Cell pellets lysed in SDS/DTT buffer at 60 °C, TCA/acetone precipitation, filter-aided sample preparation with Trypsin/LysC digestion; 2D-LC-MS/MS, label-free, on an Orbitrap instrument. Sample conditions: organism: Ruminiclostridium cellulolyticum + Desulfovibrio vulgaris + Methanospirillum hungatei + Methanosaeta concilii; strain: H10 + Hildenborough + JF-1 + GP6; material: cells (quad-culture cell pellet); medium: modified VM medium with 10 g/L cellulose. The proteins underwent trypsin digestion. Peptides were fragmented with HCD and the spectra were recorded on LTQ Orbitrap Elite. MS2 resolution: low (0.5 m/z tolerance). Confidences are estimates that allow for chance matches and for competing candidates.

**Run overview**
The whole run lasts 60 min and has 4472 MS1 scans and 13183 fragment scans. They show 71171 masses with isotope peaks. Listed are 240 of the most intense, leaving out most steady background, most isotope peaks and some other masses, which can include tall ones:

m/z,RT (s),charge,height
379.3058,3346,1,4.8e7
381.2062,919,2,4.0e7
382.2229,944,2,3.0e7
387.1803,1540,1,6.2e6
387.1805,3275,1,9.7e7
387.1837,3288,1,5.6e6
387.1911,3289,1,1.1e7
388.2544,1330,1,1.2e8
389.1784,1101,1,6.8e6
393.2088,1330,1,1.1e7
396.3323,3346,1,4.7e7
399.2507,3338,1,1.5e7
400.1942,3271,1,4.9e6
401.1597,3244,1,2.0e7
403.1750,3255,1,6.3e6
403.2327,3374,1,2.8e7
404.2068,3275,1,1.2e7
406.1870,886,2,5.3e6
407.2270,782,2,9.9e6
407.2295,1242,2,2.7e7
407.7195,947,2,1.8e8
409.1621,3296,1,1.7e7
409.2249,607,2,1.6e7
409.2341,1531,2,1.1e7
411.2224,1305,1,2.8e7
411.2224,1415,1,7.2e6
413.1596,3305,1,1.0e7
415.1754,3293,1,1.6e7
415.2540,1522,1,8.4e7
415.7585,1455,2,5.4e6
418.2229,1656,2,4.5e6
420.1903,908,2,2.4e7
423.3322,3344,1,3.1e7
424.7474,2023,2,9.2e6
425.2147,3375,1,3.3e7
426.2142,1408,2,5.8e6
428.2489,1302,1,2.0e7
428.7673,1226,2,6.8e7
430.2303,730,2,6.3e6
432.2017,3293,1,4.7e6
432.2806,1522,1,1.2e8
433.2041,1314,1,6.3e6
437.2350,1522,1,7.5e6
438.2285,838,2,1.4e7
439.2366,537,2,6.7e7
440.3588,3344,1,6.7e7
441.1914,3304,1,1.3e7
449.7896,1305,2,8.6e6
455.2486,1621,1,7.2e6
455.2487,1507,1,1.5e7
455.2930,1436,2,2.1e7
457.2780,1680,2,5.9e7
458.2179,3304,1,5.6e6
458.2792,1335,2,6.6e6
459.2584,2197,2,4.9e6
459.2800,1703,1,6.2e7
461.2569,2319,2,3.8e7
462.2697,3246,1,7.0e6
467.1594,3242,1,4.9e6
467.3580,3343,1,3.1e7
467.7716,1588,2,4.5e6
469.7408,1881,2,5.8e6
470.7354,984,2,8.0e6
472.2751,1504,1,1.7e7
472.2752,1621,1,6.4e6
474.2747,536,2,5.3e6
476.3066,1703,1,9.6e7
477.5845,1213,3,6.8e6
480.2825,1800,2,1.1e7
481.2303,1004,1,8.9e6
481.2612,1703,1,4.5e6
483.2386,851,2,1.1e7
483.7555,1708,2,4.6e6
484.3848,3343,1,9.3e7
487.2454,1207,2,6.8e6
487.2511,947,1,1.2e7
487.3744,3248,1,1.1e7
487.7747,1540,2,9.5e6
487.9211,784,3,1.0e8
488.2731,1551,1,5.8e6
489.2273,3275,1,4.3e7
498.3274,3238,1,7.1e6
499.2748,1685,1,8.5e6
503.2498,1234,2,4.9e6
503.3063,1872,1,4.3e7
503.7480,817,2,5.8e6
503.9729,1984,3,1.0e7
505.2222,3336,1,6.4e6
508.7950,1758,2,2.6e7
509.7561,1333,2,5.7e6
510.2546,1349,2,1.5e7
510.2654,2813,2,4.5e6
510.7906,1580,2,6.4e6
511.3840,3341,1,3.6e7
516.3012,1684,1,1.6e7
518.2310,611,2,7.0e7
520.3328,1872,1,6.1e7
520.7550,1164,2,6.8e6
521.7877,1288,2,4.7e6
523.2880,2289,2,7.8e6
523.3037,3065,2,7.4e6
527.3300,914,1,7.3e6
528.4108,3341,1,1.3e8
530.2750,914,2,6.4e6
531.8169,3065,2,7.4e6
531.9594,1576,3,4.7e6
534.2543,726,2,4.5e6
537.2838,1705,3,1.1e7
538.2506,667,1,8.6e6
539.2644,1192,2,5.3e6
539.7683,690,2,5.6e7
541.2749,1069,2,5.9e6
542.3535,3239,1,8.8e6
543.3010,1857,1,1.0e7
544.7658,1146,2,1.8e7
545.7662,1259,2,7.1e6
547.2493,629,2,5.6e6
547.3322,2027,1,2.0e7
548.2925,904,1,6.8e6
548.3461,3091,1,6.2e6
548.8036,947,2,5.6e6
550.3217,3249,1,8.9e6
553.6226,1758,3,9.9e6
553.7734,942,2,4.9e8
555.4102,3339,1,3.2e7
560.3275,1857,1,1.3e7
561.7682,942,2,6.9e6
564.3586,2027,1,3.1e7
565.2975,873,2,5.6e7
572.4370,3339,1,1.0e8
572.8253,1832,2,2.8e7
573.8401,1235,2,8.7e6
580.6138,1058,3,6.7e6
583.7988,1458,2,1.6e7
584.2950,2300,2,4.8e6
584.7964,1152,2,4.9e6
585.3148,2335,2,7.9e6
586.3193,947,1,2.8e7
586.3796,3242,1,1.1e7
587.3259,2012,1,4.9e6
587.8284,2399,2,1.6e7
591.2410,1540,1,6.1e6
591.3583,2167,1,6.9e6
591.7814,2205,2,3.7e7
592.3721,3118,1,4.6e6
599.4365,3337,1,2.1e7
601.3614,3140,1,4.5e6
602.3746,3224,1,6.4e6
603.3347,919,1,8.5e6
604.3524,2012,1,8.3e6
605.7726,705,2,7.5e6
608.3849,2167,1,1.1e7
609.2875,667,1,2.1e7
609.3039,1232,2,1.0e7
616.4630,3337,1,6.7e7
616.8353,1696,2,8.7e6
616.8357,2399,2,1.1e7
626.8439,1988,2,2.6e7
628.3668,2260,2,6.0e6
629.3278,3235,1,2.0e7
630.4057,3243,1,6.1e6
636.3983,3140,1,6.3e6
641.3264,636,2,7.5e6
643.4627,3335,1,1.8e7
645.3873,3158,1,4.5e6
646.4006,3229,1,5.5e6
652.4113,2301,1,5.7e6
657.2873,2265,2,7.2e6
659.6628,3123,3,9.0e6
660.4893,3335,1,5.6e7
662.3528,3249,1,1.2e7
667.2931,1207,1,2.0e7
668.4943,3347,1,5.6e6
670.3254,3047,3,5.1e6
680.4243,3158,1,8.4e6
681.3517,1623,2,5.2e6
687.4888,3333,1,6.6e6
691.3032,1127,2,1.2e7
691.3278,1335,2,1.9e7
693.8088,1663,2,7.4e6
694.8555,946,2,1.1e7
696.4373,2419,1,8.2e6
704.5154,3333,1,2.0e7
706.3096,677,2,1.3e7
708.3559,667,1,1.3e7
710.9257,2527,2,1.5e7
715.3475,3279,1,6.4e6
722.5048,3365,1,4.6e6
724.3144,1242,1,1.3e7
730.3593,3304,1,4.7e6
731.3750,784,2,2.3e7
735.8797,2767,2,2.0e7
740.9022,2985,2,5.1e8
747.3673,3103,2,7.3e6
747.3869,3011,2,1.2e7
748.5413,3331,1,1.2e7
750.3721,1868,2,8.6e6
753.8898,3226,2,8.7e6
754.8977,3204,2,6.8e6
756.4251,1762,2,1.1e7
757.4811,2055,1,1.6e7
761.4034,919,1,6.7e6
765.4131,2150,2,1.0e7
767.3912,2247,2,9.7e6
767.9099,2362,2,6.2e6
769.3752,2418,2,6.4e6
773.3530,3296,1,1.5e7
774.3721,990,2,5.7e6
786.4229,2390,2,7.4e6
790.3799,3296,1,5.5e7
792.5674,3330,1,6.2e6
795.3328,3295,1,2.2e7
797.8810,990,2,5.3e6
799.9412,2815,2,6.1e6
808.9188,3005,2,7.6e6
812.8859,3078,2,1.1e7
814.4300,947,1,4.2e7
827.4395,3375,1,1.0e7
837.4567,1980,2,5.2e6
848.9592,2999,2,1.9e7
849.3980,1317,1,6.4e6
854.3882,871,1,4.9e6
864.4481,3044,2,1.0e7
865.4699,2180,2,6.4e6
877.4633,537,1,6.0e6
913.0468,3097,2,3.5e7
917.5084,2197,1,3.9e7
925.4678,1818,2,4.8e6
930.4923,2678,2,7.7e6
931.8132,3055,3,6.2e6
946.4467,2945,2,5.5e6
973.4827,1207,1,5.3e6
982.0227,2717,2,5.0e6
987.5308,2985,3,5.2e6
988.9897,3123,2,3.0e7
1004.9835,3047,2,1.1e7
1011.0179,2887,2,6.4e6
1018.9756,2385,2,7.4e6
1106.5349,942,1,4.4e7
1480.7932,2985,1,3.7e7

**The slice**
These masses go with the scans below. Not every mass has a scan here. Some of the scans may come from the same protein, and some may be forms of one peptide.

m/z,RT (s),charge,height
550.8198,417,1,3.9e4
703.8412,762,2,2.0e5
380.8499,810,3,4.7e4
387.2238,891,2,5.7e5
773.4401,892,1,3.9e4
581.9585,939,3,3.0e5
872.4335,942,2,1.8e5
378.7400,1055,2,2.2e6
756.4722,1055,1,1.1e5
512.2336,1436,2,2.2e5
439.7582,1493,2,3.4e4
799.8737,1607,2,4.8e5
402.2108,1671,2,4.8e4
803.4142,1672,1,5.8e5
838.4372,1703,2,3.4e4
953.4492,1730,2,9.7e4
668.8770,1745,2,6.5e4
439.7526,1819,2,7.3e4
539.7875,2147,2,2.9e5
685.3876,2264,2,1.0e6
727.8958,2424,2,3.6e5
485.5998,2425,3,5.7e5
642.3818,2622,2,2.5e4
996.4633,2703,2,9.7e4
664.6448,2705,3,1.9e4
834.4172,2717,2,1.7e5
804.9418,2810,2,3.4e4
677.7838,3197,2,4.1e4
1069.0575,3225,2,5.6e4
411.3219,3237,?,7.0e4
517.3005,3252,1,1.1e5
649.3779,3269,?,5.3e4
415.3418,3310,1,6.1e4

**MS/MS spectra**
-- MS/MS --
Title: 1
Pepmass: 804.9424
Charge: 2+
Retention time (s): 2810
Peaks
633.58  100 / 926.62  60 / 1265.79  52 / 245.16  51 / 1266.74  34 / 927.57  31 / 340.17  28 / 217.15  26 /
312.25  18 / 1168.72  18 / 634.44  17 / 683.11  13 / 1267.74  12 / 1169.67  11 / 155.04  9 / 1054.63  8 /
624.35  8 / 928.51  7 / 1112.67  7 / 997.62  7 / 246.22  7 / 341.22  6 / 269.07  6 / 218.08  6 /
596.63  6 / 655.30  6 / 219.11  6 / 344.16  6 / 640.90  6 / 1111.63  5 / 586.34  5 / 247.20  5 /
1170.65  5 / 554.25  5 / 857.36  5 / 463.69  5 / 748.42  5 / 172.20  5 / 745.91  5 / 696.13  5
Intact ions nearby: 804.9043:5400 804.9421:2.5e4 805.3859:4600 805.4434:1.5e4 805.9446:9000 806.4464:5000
Likeliest peptide: MLVPGGGAPEVELALR [good, 90%]
Protein: a variant or close relative of Thermosome subunit alpha (thsA, F4BUI2, Methanothrix soehngenii)
Peak identities:
a2 217.15
b2 245.16
b3 344.16
y13-H2O++ 624.35
y13++ 633.58
y14++ 683.11
y8 926.62
y8 isotope 927.57
y9 997.62
y10 1054.63
y11 1111.63
y12 1168.72
y12 isotope 1169.67
y13 1265.79
y13 isotope 1266.74

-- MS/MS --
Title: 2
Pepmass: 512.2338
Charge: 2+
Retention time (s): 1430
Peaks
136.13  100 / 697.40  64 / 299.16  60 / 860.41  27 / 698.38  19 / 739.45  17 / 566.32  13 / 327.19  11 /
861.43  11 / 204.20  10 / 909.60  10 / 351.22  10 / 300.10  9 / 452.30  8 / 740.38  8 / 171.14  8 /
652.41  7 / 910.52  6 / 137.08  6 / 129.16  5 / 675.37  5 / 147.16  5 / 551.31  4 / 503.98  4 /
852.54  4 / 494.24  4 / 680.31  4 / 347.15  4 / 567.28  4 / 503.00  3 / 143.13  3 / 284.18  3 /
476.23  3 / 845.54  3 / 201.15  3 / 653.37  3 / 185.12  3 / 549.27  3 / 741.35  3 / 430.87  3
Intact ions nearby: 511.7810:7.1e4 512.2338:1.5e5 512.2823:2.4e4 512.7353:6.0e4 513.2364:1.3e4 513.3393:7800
Likeliest peptide: YYMNTFGK [firm, 99%]
Protein: Acetylornithine aminotransferase (argD, B8I8A6)
Peak identities:
y1-H2O 129.16
y1 147.16
y2 204.20
a2 299.16
b2 327.19
y3 351.22
y7++ 430.87
y4 452.30
y5-NH3 549.27
y5 566.32
y5 isotope 567.28
y6-NH3 680.31
y6 697.40
y6 isotope 698.38
y7 860.41
y7 isotope 861.43

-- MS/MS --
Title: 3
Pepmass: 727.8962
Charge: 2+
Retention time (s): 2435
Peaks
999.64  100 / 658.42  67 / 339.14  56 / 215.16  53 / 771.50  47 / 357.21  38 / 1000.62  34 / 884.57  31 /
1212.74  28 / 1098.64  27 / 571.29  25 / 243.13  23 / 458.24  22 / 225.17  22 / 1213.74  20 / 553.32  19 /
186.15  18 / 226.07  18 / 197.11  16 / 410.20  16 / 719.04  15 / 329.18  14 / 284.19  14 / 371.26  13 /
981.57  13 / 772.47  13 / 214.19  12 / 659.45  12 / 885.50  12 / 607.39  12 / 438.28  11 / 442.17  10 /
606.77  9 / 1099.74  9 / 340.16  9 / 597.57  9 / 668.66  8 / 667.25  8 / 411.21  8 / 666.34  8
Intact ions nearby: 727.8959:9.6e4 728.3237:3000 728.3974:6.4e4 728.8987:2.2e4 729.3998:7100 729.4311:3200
Likeliest peptide: ELNVDLLSLSSHK [firm, 99%]
Protein: Cysteine desulfurase IscS (iscS, B8I3D7)
Peak identities:
a2 215.16
b2-H2O 225.17
b2 243.13
y2 284.19
a3 329.18
b3-H2O 339.14
b3 357.21
y3 371.26
b4-H2O 438.28
y4 458.24
b5-H2O or y5-H2O 553.32
b5 or y5 571.29
y6 658.42
y6 isotope 659.45
b6-H2O 666.34
precursor-H2O++ 719.04
y7 771.50
y7 isotope 772.47
y8 884.57
y8 isotope 885.50
y9-H2O 981.57
y9 999.64
y9 isotope 1000.62
y10 1098.64
y10 isotope 1099.74
y11 1212.74
y11 isotope 1213.74

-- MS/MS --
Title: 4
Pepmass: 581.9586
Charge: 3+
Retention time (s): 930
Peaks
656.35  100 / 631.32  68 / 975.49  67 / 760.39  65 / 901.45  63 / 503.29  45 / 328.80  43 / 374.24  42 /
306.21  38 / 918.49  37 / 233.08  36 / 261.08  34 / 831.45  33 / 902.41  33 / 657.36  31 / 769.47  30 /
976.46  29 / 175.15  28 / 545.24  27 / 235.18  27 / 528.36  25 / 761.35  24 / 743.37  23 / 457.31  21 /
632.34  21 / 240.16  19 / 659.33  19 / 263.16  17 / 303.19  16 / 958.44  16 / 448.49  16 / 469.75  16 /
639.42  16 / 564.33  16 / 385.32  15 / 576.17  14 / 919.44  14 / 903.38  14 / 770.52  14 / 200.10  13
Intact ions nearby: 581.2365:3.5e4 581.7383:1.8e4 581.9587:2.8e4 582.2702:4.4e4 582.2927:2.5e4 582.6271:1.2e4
Likeliest peptide: KQAEAQIGSAEQEAQR [firm, 99%]
Protein: Ribonuclease Y (rny, B8I762)
Peak identities:
y1 175.15
b2-NH3 240.16
y2 303.19
b6++ 328.80
y3 374.24
b7++ 385.32
b9-H2O++ 448.49
b4 or b9++ 457.31
y4 503.29
b5 528.36
y10++ 545.24
precursor-H2O+++ 576.17
y5 631.32
y5 isotope 632.34
b6-NH3 639.42
b6 656.35
b6 isotope 657.36
y6-NH3 743.37
y6 760.39
y6 isotope 761.35
b7 769.47
b7 isotope 770.52
y7 831.45
y8 918.49
y8 isotope 919.44
y9-NH3 958.44
y9 975.49
y9 isotope 976.46

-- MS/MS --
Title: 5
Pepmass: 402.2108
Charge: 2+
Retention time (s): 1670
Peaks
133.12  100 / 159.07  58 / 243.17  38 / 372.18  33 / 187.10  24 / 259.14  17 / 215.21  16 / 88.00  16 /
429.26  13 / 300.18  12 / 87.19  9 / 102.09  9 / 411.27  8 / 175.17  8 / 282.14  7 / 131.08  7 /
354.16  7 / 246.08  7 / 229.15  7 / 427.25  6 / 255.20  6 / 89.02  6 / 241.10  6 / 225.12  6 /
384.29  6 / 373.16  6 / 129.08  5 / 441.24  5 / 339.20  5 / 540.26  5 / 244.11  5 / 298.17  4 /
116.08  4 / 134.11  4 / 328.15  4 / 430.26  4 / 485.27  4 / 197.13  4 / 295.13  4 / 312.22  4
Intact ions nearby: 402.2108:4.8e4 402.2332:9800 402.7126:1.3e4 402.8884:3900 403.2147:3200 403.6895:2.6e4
Likeliest peptide: SVIEELN [good, 85%]; alternatively none of these [speculative, 15%]
Protein: Acetylornithine aminotransferase (argD, B8I8A6)
Peak identities:
y1-NH3 116.08
y1 133.12
a2 159.07
b2 187.10
y2-NH3 229.15
y2 246.08
b3-H2O 282.14
b3 300.18
b4-H2O 411.27
b4 429.26
b4 isotope 430.26
b5-H2O 540.26

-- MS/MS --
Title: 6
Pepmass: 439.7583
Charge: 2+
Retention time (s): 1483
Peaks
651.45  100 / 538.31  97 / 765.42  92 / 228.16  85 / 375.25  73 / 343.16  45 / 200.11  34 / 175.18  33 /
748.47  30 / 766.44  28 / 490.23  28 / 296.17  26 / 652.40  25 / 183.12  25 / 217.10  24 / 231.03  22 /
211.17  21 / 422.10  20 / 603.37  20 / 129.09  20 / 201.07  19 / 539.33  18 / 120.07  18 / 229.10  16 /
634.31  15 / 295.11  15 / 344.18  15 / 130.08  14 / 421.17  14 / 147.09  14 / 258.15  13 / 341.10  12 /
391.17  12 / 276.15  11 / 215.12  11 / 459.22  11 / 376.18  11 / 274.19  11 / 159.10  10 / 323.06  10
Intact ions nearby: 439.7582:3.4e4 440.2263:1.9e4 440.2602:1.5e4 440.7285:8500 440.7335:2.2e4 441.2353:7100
Likeliest peptide: INIYTVR [firm, 99%]
Protein: Phosphoglucomutase (Ccel_1417, B8I1H3)
Peak identities:
y1 175.18
a2 200.11
b2-NH3 211.17
b2 228.16
y2 274.19
b3 341.10
y3 375.25
y3 isotope 376.18
y4 538.31
y4 isotope 539.33
y5 651.45
y5 isotope 652.40
y6 765.42
y6 isotope 766.44

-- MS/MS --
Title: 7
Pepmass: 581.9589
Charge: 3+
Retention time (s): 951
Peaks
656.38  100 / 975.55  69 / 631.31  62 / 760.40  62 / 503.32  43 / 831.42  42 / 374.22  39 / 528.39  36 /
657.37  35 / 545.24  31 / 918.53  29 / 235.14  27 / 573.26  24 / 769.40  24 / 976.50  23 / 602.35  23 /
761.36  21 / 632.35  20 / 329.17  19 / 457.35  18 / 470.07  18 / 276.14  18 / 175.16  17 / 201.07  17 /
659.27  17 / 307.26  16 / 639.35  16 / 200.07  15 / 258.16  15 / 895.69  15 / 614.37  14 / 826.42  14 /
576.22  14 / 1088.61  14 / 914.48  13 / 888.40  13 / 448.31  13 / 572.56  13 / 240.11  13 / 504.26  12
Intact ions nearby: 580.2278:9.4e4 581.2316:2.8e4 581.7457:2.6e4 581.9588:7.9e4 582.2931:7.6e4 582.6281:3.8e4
The same precursor as scan 4 and at about the same time. The peaks in common include that scan's y3, y4, y5, y6, y7, y8, y9 and y10++.
Likeliest peptide: KQAEAQIGSAEQEAQR [firm, 99%]
Protein: Ribonuclease Y (rny, B8I762)
Peak identities:
y1 175.16
b2-NH3 240.11
y3 374.22
b9-H2O++ 448.31
b4 or b9++ 457.35
y4 503.32
y4 isotope 504.26
b5 528.39
y10++ 545.24
precursor-H2O+++ 576.22
y5-NH3 614.37
y5 631.31
y5 isotope 632.35
b6-NH3 639.35
b6 656.38
b6 isotope 657.37
y6 760.40
y6 isotope 761.36
b7 769.40
b8 826.42
y7 831.42
y8 918.53
y9 975.55
y9 isotope 976.50
y10 1088.61

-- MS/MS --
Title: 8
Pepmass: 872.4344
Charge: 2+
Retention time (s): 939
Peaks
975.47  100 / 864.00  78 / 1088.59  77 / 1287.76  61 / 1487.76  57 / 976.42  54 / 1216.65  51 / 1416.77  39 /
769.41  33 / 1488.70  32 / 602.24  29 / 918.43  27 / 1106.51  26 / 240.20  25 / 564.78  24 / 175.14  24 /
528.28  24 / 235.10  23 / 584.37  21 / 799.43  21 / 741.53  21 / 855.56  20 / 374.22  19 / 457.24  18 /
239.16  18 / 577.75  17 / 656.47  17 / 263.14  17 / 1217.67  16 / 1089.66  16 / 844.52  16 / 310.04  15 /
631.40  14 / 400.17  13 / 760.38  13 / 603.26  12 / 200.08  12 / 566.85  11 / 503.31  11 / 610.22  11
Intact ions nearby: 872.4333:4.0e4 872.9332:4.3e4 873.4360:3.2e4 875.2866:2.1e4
Same neutral mass as scan 4, at another charge and at about the same time. Shared peaks include scan 4's b7, y1, y3, y4, y5, y6, y8 and y9.
Likeliest peptide: KQAEAQIGSAEQEAQR [firm, 99%]
Protein: Ribonuclease Y (rny, B8I762)
Peak identities:
y1 175.14
b2-H2O 239.16
b2-NH3 240.20
y3 374.22
b4 457.24
y4 503.31
b5 528.28
y5 631.40
b6 656.47
a7 741.53
y6 760.38
b7 769.41
y15-H2O++ 799.43
y8 918.43
y9 975.47
y9 isotope 976.42
y10 1088.59
y10 isotope 1089.66
y11 1216.65
y11 isotope 1217.67
y12 1287.76
y13 1416.77
y14 1487.76
y14 isotope 1488.70

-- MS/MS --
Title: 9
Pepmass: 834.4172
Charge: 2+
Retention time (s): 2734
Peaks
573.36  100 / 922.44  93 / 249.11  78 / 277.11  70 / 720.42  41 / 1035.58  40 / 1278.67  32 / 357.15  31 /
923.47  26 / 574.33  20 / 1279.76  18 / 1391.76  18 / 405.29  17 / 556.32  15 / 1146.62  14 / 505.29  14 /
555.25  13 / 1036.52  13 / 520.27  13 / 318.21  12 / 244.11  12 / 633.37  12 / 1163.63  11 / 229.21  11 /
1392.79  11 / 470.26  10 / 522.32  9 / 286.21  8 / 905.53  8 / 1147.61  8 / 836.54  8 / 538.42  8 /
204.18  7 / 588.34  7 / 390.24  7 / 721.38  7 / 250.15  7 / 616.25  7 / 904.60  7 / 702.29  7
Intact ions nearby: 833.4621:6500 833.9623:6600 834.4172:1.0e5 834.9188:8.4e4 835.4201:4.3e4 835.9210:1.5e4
Likeliest peptide: YLLDQISDFPASNGK [firm, 99%]
Protein: Alpha-galactosidase (Ccel_1597, B8I2F6)
Peak identities:
y2 204.18
a2 249.11
b2 277.11
y3 318.21
b3 390.24
y4 405.29
b4 505.29
y6-H2O 555.25
y6-NH3 556.32
y6 573.36
y6 isotope 574.33
b5-NH3 616.25
b5 633.37
y7-H2O 702.29
y7 720.42
y7 isotope 721.38
y9-H2O 904.60
y9-NH3 905.53
y9 922.44
y9 isotope 923.47
y10 1035.58
y10 isotope 1036.52
y11-NH3 1146.62
y11-NH3 isotope 1147.61
y11 1163.63
y12 1278.67
y12 isotope 1279.76
y13 1391.76
y13 isotope 1392.79

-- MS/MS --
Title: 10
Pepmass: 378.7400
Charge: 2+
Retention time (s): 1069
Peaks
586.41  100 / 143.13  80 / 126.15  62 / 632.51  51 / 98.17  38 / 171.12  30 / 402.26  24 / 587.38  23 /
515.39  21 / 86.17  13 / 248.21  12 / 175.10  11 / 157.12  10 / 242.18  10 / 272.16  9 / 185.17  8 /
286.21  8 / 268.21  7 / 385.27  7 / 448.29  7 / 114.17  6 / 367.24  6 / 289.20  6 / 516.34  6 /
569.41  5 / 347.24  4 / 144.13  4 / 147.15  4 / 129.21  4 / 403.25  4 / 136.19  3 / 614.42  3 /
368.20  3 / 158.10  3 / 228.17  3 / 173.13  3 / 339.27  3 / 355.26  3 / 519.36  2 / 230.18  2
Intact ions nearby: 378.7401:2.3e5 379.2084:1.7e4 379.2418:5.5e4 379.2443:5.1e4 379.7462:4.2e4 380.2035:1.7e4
Likeliest peptide: AVALLNR [firm, 99%]
Protein: Alpha-galactosidase (Ccel_1597, B8I2F6)
Peak identities:
imm. L/I 86.17
a2 143.13
y1-H2O 157.12
b2 171.12
y1 175.10
b3 242.18
y2-NH3 272.16
y2 289.20
b4 355.26
y3-NH3 385.27
y3 402.26
y3 isotope 403.25
y4 515.39
y4 isotope 516.34
y5-NH3 569.41
y5 586.41
y5 isotope 587.38

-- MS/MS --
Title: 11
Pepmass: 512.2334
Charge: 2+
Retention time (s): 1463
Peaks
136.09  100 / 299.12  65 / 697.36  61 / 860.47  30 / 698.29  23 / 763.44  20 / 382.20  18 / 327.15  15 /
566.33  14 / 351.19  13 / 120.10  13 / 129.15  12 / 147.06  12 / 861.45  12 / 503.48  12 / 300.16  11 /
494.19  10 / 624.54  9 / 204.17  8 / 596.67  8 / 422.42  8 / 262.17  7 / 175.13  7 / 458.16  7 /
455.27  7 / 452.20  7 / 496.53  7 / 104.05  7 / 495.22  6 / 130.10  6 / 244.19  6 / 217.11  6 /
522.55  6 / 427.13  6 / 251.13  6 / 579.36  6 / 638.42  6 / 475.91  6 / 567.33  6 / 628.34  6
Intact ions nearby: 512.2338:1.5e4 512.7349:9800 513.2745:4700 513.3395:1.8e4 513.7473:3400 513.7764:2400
Same precursor as scan 2. Recurring here: that scan's b2, y1, y2, y3, y4, y5, y6 and y7.
Likeliest peptide: YYMNTFGK [firm, 99%]
Protein: Acetylornithine aminotransferase (argD, B8I8A6)
Peak identities:
imm. M 104.05
imm. F 120.10
y1-H2O 129.15
y1 147.06
y2 204.17
a2 299.12
b2 327.15
y3 351.19
y4 452.20
b3 458.16
precursor-H2O++ 503.48
y5 566.33
y5 isotope 567.33
y6 697.36
y6 isotope 698.29
y7 860.47
y7 isotope 861.45

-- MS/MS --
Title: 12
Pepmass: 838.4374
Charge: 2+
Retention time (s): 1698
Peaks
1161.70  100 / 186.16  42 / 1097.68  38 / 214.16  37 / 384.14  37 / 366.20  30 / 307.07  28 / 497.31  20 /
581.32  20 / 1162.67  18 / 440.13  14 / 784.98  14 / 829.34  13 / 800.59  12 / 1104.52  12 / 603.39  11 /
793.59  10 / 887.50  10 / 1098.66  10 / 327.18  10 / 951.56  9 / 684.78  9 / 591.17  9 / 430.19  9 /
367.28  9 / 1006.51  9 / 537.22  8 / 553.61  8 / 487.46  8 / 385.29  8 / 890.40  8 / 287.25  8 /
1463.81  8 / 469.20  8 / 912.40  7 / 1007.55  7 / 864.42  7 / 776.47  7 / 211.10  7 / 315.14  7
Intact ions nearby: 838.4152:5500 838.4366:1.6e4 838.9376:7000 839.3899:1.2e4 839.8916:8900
Likeliest peptide: NVTSIPLSGGM[+15.9949]TNLQK [good, 90%]
Protein: Transcriptional regulator, DeoR family (Ccel_1034, B8I9D6)
Peak identities:
a2 186.16
b2 214.16
a3 287.25
b3 315.14
b4-H2O 384.14
a5 487.46
b5-H2O 497.31
y11++ 581.32
y5 603.39
precursor-H2O++ 829.34
y8 864.42
y9 951.56
y11 1161.70
y11 isotope 1162.67

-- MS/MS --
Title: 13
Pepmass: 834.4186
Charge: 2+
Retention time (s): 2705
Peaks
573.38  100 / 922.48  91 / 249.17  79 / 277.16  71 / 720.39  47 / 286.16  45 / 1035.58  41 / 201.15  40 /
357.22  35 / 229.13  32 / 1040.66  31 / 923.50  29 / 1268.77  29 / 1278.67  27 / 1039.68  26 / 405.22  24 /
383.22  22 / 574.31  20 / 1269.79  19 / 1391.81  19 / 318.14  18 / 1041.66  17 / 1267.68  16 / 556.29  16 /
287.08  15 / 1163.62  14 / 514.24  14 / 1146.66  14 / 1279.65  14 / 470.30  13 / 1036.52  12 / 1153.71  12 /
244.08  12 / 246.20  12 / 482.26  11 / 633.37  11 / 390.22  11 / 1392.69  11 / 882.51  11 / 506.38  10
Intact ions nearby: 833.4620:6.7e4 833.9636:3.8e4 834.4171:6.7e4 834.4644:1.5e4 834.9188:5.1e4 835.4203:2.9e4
The same precursor as scan 9 and at about the same time. Shared peaks include that scan's y4, y6, y7, y9, y10, y11, y12 and y13.
Likeliest peptide: YLLDQISDFPASNGK [firm, 99%]
Protein: Alpha-galactosidase (Ccel_1597, B8I2F6)
Peak identities:
a2 249.17
b2 277.16
y3 318.14
b3 390.22
y4 405.22
y6-NH3 556.29
y6 573.38
y6 isotope 574.31
b5 633.37
y7 720.39
y9 922.48
y9 isotope 923.50
y10 1035.58
y10 isotope 1036.52
y11-NH3 1146.66
y11 1163.62
y12 1278.67
y12 isotope 1279.65
y13 1391.81
y13 isotope 1392.69

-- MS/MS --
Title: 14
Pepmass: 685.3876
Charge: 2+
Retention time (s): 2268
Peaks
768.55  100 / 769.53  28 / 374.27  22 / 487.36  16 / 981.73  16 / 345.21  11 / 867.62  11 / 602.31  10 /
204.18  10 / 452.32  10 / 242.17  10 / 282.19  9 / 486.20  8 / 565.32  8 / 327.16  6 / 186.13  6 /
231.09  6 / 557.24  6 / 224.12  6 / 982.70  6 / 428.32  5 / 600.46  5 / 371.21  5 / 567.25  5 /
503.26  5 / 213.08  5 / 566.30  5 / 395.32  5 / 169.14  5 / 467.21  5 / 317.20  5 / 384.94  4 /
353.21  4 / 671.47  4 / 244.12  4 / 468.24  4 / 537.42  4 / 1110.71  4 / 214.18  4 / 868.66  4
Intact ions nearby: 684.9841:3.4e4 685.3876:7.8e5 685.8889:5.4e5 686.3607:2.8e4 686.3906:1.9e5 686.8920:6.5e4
Likeliest peptide: ASTENVPAIIGLGK [firm, 99%]
Protein: Cysteine desulfurase IscS (iscS, B8I3D7)
Peak identities:
y2-H2O 186.13
y2 204.18
b3-H2O 242.17
y3 317.20
b4-H2O 371.21
y4 374.27
y8++ 384.94
b5-NH3 486.20
y5 487.36
b5 503.26
y6 600.46
b6 602.31
y7 671.47
y8 768.55
y8 isotope 769.53
y9 867.62
y9 isotope 868.66
y10 981.73
y10 isotope 982.70
y11 1110.71

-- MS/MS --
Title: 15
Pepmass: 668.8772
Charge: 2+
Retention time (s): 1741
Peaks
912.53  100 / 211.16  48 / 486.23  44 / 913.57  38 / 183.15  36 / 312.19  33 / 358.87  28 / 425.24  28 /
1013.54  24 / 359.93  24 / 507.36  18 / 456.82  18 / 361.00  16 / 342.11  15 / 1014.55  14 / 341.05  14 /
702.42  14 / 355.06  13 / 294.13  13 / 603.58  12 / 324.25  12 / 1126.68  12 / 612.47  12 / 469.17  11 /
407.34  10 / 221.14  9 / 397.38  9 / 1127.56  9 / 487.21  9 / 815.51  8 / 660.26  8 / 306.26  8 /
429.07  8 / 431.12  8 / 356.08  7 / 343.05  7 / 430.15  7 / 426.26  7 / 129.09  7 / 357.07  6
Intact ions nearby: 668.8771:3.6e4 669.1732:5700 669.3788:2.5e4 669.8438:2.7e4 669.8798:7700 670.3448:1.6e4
Likeliest peptide: LPLTPLSEPNQK [firm, 99%]
Protein: 4-hydroxy-tetrahydrodipicolinate synthase (dapA, B8I2H0)
Peak identities:
y1-H2O 129.09
a2 183.15
b2 211.16
b3-H2O 306.26
b3 324.25
a4 397.38
b4-H2O 407.34
b4 425.24
b4 isotope 426.26
y8++ 456.82
y4-NH3 469.17
y4 486.23
y4 isotope 487.21
y9++ 507.36
y11-H2O++ 603.58
y11++ 612.47
y6 702.42
y7 815.51
y8 912.53
y8 isotope 913.57
y9 1013.54
y9 isotope 1014.55
y10 1126.68
y10 isotope 1127.56

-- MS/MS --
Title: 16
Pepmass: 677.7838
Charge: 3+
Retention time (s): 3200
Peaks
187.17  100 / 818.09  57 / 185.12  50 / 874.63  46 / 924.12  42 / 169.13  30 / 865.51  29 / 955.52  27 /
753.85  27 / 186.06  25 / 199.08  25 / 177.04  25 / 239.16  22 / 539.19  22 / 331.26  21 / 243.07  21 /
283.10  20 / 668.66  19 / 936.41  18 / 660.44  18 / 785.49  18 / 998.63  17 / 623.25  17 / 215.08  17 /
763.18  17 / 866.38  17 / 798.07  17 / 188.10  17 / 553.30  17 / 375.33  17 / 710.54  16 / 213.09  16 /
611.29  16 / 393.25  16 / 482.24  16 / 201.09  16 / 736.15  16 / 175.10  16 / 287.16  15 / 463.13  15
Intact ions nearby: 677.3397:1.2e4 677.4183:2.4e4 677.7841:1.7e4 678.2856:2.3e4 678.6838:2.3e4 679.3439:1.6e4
Likeliest peptide: unknown

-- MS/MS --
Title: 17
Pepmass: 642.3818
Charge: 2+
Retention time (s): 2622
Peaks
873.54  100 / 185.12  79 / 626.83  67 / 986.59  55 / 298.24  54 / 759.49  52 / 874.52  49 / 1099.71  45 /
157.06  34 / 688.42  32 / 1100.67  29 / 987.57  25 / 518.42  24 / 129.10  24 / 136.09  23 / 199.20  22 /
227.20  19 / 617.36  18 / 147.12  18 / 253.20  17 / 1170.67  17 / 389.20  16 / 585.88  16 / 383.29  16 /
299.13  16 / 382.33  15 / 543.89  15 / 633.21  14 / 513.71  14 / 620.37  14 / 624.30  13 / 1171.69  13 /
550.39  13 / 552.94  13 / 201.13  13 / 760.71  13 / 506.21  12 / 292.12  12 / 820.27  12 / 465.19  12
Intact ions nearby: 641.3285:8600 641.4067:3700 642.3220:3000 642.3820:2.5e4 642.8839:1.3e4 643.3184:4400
Likeliest peptide: IALLNAAVEIEK [firm, 99%]
Protein: Thermosome subunit alpha (thsA, F4BUI2, Methanothrix soehngenii)
Peak identities:
y1-H2O 129.10
y1 147.12
a2 157.06
b2 185.12
b3 298.24
a4 383.29
y3 389.20
y4 518.42
y10++ 550.39
y11++ 585.88
y5 617.36
precursor-H2O++ 633.21
y6 688.42
y7 759.49
y8 873.54
y8 isotope 874.52
y9 986.59
y9 isotope 987.57
y10 1099.71
y10 isotope 1100.67
y11 1170.67
y11 isotope 1171.69

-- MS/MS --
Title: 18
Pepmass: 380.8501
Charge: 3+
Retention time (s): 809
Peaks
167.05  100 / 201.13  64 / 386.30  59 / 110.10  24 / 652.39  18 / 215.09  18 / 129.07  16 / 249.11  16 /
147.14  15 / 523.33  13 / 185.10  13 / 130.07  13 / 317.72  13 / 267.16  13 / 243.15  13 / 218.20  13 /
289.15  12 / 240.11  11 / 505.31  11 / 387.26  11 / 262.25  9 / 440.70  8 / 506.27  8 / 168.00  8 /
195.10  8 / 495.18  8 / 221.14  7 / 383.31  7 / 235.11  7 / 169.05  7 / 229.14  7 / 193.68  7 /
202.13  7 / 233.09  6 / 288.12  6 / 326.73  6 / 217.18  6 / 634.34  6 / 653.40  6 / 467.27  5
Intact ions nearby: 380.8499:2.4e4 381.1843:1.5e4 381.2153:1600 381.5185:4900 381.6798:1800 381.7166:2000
Likeliest peptide: EMDIEHPAAK [firm, 99%]
Protein: Thermosome subunit alpha (thsA, F4BUI2, Methanothrix soehngenii)
Peak identities:
imm. H 110.10
y1-H2O 129.07
y1 147.14
y4++ 193.68
y2-NH3 201.13
y2 218.20
a2 233.09
b2-H2O 243.15
y5++ 262.25
y3 289.15
y6-H2O++ 317.72
y6++ 326.73
y7++ 383.31
y4 386.30
y4 isotope 387.26
y8++ 440.70
y5 523.33
y6-H2O 634.34
y6 652.39
y6 isotope 653.40

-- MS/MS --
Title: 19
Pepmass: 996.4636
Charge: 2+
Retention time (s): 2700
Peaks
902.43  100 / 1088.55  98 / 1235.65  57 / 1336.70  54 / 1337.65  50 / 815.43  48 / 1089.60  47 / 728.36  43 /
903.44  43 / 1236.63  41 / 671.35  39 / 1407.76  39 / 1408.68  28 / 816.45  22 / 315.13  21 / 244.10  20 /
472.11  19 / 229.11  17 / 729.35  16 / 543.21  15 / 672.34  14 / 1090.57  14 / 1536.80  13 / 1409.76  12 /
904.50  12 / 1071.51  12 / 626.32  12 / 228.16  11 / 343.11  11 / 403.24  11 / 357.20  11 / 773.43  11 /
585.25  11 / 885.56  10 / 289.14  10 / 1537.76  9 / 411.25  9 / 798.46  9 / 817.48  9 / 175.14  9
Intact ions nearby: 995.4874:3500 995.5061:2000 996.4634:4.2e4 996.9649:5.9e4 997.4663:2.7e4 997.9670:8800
Likeliest peptide: IDLNEATFWSSGPGNNNR [firm, 99%]
Protein: cellulase (Ccel_1241, B8I0M2)
Peak identities:
y1 175.14
b2 229.11
y2 289.14
y3 403.24
b5 585.25
y6 671.35
y6 isotope 672.34
y7 728.36
y7 isotope 729.35
y8-NH3 798.46
y8 815.43
y8 isotope 816.45
y9 902.43
y9 isotope 903.44
b8 904.50
y10-NH3 1071.51
y10 1088.55
y10 isotope 1089.60
b9 1090.57
y11 1235.65
y11 isotope 1236.63
y12 1336.70
y12 isotope 1337.65
y13 1407.76
y13 isotope 1408.68
y14 1536.80
y14 isotope 1537.76

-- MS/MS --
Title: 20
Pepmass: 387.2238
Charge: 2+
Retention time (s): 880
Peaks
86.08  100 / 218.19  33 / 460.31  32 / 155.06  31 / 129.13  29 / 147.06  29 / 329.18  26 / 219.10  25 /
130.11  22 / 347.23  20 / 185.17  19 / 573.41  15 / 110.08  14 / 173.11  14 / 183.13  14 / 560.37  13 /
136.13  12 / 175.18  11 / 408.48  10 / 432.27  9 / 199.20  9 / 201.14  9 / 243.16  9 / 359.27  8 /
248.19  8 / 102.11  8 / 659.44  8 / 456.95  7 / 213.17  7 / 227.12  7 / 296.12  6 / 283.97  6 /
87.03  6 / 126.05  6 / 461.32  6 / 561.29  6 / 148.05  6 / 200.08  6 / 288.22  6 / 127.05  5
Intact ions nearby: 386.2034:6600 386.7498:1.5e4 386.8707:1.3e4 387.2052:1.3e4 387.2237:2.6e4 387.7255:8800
Likeliest peptide: EALLEAK [firm, 99%]
Protein: Ribonuclease Y (rny, B8I762)
Peak identities:
imm. L/I 86.08
a1 102.11
y1-H2O 129.13
y1 147.06
a2 173.11
b2-H2O 183.13
b2 201.14
y2 218.19
b3-H2O 296.12
y3-H2O 329.18
y3 347.23
y4 460.31
y4 isotope 461.32
y5 573.41

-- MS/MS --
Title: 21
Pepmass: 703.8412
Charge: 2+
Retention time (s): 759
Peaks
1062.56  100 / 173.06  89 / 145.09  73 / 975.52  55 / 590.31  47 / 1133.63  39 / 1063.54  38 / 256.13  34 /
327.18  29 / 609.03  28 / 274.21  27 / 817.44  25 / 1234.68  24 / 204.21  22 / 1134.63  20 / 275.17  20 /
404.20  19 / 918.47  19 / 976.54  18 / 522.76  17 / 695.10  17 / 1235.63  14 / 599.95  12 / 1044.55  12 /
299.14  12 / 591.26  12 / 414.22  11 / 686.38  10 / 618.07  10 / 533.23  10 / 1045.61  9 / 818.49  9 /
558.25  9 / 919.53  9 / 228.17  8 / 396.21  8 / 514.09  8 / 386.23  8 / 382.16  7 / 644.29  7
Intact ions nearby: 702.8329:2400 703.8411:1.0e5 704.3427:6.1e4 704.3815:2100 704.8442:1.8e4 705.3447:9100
Likeliest peptide: TATASGTNLGEEAGK [firm, 99%]
Protein: cellulase (Ccel_1241, B8I0M2)
Peak identities:
a2 145.09
b2 173.06
y2 204.21
b3-H2O 256.13
b3 274.21
y3 275.17
b4-H2O 327.18
y4-H2O 386.23
y4 404.20
b5-H2O 414.22
y11-H2O++ 522.76
y5 533.23
y6 or b7 590.31
y13-H2O++ 609.03
y13++ 618.07
y14-H2O++ 644.29
b8-H2O or y7-NH3 686.38
precursor-H2O++ 695.10
y8 or b9 817.44
y9 918.47
y9 isotope 919.53
y10 975.52
y10 isotope 976.54
y11-H2O 1044.55
y11-H2O isotope 1045.61
y11 1062.56
y11 isotope 1063.54
y12 1133.63
y12 isotope 1134.63
y13 1234.68
y13 isotope 1235.63

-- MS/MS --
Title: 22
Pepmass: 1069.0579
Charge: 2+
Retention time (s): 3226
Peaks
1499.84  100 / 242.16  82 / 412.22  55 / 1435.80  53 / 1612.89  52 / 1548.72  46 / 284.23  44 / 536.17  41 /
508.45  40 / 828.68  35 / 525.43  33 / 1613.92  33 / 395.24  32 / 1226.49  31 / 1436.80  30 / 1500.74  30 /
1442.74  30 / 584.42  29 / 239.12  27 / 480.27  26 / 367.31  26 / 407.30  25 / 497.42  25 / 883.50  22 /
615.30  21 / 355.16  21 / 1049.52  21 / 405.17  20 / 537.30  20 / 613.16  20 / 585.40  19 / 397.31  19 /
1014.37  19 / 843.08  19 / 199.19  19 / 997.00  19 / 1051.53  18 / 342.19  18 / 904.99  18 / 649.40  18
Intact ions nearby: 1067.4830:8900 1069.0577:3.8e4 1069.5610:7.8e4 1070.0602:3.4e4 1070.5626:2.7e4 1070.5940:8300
Likeliest peptide: GLLQIIGSEIDDAYIEM[+15.9949]LK [firm, 99%]
Protein: Phosphoglucomutase (Ccel_1417, B8I1H3)
Peak identities:
y2-H2O 242.16
b3 284.23
b4-NH3 395.24
y3 407.30
b4 412.22
a5 497.42
b5-NH3 508.45
b5 525.43
y4 536.17
y4 isotope 537.30
y5 649.40
y7 883.50
y10 1226.49
y12 1442.74
y13 1499.84
y13 isotope 1500.74
y14 1612.89
y14 isotope 1613.92

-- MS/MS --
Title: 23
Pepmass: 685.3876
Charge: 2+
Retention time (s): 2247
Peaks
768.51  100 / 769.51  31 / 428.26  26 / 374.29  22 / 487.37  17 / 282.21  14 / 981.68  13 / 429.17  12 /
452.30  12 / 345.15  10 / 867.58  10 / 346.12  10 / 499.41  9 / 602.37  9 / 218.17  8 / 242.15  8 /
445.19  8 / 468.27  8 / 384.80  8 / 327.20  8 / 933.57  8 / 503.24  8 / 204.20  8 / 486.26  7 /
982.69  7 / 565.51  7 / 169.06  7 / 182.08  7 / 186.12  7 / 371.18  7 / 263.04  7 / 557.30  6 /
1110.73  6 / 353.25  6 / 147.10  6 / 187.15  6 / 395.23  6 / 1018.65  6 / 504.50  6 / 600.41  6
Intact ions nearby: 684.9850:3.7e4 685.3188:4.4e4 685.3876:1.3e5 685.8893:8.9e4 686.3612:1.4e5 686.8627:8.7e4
The same precursor as scan 14 and at about the same time. The peaks in common include that scan's y4, y5, y6, y8, y8++, y9, y10 and y11.
Likeliest peptide: ASTENVPAIIGLGK [firm, 99%]
Protein: Cysteine desulfurase IscS (iscS, B8I3D7)
Peak identities:
y1 147.10
y2-H2O 186.12
y2 204.20
b3-H2O 242.15
b4-H2O 371.18
y4 374.29
y8++ 384.80
b5-NH3 486.26
y5 487.37
b5 503.24
y6 600.41
b6 602.37
y8 768.51
y8 isotope 769.51
y9 867.58
y10 981.68
y10 isotope 982.69
y11 1110.73

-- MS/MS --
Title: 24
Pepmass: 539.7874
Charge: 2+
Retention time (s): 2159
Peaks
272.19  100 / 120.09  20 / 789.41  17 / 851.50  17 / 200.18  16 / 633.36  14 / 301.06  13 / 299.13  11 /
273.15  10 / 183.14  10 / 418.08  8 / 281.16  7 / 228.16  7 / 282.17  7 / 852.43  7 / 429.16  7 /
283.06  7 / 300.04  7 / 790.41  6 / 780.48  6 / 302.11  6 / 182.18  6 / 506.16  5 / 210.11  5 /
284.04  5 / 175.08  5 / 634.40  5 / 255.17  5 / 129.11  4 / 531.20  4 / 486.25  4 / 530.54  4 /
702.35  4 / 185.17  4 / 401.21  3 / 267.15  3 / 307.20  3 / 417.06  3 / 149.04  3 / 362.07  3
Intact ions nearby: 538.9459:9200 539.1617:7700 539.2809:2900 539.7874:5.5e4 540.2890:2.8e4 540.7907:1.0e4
Likeliest peptide: QVAFFVDPR [firm, 99%]
Protein: Large ribosomal subunit protein uL23 (rplW, Q72CH8, Nitratidesulfovibrio vulgaris)
Peak identities:
imm. F 120.09
y1 175.08
a2 200.18
b2-H2O 210.11
b2 228.16
y2-NH3 255.17
y2 272.19
b3-H2O 281.16
b3 299.13
b4-NH3 429.16
y4 486.25
y5 633.36
y5 isotope 634.40
y6 780.48
b7-H2O 789.41
y7 851.50
y7 isotope 852.43

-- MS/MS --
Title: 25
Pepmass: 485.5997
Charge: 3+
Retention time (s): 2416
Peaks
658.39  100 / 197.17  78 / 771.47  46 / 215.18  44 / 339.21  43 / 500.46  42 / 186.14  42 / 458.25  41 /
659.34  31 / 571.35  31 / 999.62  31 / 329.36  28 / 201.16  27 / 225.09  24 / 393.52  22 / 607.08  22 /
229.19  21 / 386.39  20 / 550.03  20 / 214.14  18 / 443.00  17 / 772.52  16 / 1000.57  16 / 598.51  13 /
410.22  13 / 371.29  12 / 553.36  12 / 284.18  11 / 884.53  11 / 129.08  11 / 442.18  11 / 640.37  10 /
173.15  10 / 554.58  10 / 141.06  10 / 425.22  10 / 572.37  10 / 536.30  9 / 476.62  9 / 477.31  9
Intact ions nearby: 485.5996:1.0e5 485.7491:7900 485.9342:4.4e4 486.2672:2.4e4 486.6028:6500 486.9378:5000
Same neutral mass as scan 3, at another charge and at about the same time. Recurring here: that scan's y2, y3, y4, y6, y7 and y9.
Likeliest peptide: ELNVDLLSLSSHK [firm, 99%]
Protein: Cysteine desulfurase IscS (iscS, B8I3D7)
Peak identities:
y1-H2O 129.08
y3++ 186.14
a2 215.18
b2-H2O 225.09
y2 284.18
b3-H2O 339.21
y3 371.29
y7++ 386.39
y8++ or b8++ 443.00
y4 458.25
y9++ 500.46
y10++ 550.03
y5-H2O or b5-H2O 553.36
y5 or b5 571.35
y11++ 607.08
y6-H2O 640.37
y6 658.39
y6 isotope 659.34
y7 771.47
y7 isotope 772.52
y8 or b8 884.53
y9 999.62
y9 isotope 1000.57

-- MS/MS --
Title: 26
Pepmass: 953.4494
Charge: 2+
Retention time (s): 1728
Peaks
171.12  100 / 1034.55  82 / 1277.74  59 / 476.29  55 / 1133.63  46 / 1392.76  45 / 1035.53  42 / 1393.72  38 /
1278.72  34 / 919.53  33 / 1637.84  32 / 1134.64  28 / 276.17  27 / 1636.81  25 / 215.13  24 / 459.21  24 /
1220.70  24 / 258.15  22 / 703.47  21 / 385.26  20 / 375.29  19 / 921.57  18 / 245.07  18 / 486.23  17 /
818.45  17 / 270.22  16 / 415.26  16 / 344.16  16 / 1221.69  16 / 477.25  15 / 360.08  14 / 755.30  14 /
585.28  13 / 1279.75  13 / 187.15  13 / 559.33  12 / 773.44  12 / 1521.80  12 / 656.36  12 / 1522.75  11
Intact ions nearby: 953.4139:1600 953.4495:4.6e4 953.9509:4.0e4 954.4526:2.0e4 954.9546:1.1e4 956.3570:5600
Likeliest peptide: AVVDEDGSVDTDNITVEK [firm, 99%]
Protein: Thermosome subunit alpha (thsA, F4BUI2, Methanothrix soehngenii)
Peak identities:
b2 171.12
y2-H2O 258.15
b3 270.22
y2 276.17
y3 375.29
b4 385.26
y4-NH3 459.21
y4 476.29
y4 isotope 477.25
a5 486.23
y6 703.47
b8-H2O 755.30
b8 773.44
y7 818.45
y8 919.53
y9 1034.55
y9 isotope 1035.53
y10 1133.63
y10 isotope 1134.64
y11 1220.70
y11 isotope 1221.69
y12 1277.74
y12 isotope 1278.72
y13 1392.76
y13 isotope 1393.72
y14 1521.80
y14 isotope 1522.75
y15 1636.81

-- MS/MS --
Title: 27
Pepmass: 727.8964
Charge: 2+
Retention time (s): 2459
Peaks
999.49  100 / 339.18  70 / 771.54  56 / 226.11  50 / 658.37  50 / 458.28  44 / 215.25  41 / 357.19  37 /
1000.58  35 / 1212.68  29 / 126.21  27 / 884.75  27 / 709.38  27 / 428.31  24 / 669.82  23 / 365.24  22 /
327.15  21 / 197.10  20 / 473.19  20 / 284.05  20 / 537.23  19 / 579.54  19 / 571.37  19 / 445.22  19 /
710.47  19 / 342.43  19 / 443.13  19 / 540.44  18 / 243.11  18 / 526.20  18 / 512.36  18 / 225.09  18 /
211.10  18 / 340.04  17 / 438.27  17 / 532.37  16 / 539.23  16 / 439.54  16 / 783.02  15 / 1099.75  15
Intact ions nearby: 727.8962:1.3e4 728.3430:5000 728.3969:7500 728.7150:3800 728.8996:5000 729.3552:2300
The same precursor as scan 3 and at about the same time. Shared peaks include that scan's b2, b3, y2, y4, y6, y7, y9 and y11.
Likeliest peptide: ELNVDLLSLSSHK [firm, 99%]
Protein: Cysteine desulfurase IscS (iscS, B8I3D7)
Peak identities:
a2 215.25
b2-H2O 225.09
b2 243.11
y2 284.05
b3-H2O 339.18
b3 357.19
a4 428.31
b4-H2O 438.27
y8++ 443.13
y4 458.28
y5 or b5 571.37
y6 658.37
y7 771.54
y8 or b8 884.75
y9 999.49
y9 isotope 1000.58
y11 1212.68

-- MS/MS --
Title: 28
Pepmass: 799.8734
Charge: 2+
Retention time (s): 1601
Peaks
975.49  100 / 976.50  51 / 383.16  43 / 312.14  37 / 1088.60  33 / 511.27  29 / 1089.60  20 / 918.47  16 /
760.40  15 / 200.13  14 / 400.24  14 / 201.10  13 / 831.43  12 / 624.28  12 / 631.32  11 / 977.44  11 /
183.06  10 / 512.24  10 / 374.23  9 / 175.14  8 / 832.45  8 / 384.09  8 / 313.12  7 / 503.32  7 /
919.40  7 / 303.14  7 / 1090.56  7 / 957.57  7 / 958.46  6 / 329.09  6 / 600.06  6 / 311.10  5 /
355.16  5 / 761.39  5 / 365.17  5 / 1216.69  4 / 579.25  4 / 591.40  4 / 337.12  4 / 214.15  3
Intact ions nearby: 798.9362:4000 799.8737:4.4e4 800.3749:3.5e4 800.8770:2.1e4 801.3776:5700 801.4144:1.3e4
Relative to scan 4, the neutral mass is about 145.12 Da lighter. Shared peaks include scan 4's y2, y3, y4, y5, y6, y7, y8 and y9. Shifted by that mass: scan 4's b5 to 383.16 (b4 here), b6 to 511.27 (b5 here), b7 to 624.28 (b6 here).
Likeliest peptide: [-17.0265]-QAEAQIGSAEQEAQR [firm, 99%]
Protein: Ribonuclease Y (rny, B8I762)
Peak identities:
y1 175.14
b2 183.06
y2 303.14
b3 312.14
a4 355.16
b4-H2O 365.17
y3 374.23
b4 383.16
b4 isotope 384.09
y4 503.32
b5 511.27
b5 isotope 512.24
b6 624.28
y5 631.32
y6 760.40
y6 isotope 761.39
y7 831.43
y7 isotope 832.45
y8 918.47
y8 isotope 919.40
y9-H2O 957.57
y9 975.49
y9 isotope 976.50
y10 1088.60
y10 isotope 1089.60
y11 1216.69

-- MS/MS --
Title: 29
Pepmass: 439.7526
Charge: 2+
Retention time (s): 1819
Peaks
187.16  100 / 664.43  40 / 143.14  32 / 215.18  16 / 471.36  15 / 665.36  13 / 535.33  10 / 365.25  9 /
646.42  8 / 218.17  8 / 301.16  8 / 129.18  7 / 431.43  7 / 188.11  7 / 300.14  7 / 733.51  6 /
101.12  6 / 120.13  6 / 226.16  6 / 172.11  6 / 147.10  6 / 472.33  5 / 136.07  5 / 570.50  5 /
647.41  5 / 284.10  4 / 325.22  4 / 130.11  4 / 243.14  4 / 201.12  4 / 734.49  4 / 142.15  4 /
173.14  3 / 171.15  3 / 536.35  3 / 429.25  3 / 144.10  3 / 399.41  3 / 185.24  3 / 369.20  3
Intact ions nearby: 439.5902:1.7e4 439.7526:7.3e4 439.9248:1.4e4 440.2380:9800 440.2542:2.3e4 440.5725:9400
Likeliest peptide: TIEGLFAK [firm, 99%]
Protein: Cysteine desulfurase IscS (iscS, B8I3D7)
Peak identities:
imm. F 120.13
y1-H2O 129.18
y1 147.10
a2 187.16
y2-NH3 201.12
b2 215.18
y2 218.17
y3 365.25
y5 535.33
y5 isotope 536.35
y6-H2O 646.42
y6 664.43
y6 isotope 665.36

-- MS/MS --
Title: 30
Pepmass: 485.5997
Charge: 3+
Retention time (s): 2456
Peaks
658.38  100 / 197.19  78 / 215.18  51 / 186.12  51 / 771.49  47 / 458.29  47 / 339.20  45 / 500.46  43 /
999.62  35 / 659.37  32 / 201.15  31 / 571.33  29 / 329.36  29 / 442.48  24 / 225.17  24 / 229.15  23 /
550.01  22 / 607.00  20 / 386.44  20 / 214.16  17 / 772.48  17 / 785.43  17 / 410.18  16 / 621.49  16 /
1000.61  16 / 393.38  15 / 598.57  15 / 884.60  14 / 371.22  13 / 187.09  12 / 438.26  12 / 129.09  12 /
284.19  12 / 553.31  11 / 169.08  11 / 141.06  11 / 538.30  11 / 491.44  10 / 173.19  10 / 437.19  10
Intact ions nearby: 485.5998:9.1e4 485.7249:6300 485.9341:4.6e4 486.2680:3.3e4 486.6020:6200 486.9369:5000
The same precursor as scan 25. Recurring here: that scan's y4, y6, y7, y7++, y9, y9++, y10++ and y11++.
Likeliest peptide: ELNVDLLSLSSHK [firm, 99%]
Protein: Cysteine desulfurase IscS (iscS, B8I3D7)
Peak identities:
y1-H2O 129.09
y3++ 186.12
a2 215.18
b2-H2O 225.17
y2 284.19
b3-H2O 339.20
y3 371.22
y7++ 386.44
b4-H2O 438.26
y4 458.29
y9-H2O++ 491.44
y9++ 500.46
y10++ 550.01
b5-H2O or y5-H2O 553.31
y5 or b5 571.33
y11++ 607.00
y6 658.38
y6 isotope 659.37
y7 771.49
y7 isotope 772.48
y8 or b8 884.60
y9 999.62
y9 isotope 1000.61

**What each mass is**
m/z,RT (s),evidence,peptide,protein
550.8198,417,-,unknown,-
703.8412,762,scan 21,TATASGTNLGEEAGK,cellulase (B8I0M2)
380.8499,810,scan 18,EMDIEHPAAK,thsA
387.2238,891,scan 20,EALLEAK,rny
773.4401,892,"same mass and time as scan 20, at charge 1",EALLEAK,rny
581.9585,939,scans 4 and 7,KQAEAQIGSAEQEAQR,rny
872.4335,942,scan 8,KQAEAQIGSAEQEAQR,rny
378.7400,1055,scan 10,AVALLNR,Alpha-galactosidase (B8I2F6)
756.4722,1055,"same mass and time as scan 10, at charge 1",AVALLNR,Alpha-galactosidase (B8I2F6)
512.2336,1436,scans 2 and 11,YYMNTFGK,argD
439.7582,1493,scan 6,INIYTVR,Phosphoglucomutase (B8I1H3)
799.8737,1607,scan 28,[-17.0265]-QAEAQIGSAEQEAQR,rny
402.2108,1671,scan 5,SVIEELN,argD
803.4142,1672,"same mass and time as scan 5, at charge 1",SVIEELN,argD
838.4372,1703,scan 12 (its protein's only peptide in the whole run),NVTSIPLSGGM[+15.9949]TNLQK,"Transcriptional regulator, DeoR family (B8I9D6) (rests on one peptide)"
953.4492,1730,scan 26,AVVDEDGSVDTDNITVEK,thsA
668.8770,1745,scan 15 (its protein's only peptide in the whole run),LPLTPLSEPNQK,dapA (rests on one peptide)
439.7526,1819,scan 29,TIEGLFAK,iscS
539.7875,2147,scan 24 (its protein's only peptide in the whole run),QVAFFVDPR,rplW (rests on one peptide)
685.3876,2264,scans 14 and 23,ASTENVPAIIGLGK,iscS
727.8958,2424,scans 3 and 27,ELNVDLLSLSSHK,iscS
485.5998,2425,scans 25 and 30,ELNVDLLSLSSHK,iscS
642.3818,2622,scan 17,IALLNAAVEIEK,thsA
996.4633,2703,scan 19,IDLNEATFWSSGPGNNNR,cellulase (B8I0M2)
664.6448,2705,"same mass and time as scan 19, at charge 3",IDLNEATFWSSGPGNNNR,cellulase (B8I0M2)
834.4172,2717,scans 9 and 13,YLLDQISDFPASNGK,Alpha-galactosidase (B8I2F6)
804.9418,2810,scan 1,MLVPGGGAPEVELALR,a variant or close relative of thsA
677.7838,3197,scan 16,unknown,-
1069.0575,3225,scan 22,GLLQIIGSEIDDAYIEM[+15.9949]LK,Phosphoglucomutase (B8I1H3)
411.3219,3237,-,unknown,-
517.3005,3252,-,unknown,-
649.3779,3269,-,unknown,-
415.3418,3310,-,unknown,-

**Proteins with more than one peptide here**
- Scans 1, 17, 18 and 26: 4 peptides of Thermosome subunit alpha (thsA, F4BUI2, Methanothrix soehngenii) or of its close relatives.
- Scans 2, 5 and 11: 2 peptides of Acetylornithine aminotransferase (argD, B8I8A6). These scans cover residues 13-20 and 394-400 of its 400 residues.
- Scans 3, 14, 23, 25, 27, 29 and 30: 3 peptides of Cysteine desulfurase IscS (iscS, B8I3D7). These scans cover residues 192-204, 237-250 and 273-280 of its 393 residues.
- Scans 4, 7, 8, 20 and 28: 3 peptides of Ribonuclease Y (rny, B8I762). These scans cover residues 36-51 and 66-72 of its 522 residues.
- Scans 6 and 22: 2 peptides of Phosphoglucomutase (Ccel_1417, B8I1H3). These scans cover residues 60-66 and 196-214 of its 576 residues.
- Scans 9, 10 and 13: 2 peptides of Alpha-galactosidase (Ccel_1597, B8I2F6). These scans cover residues 334-340 and 424-438 of its 471 residues.
- Scans 19 and 21: 2 peptides of cellulase (Ccel_1241, B8I0M2). These scans cover residues 100-117 and 831-845 of its 1164 residues.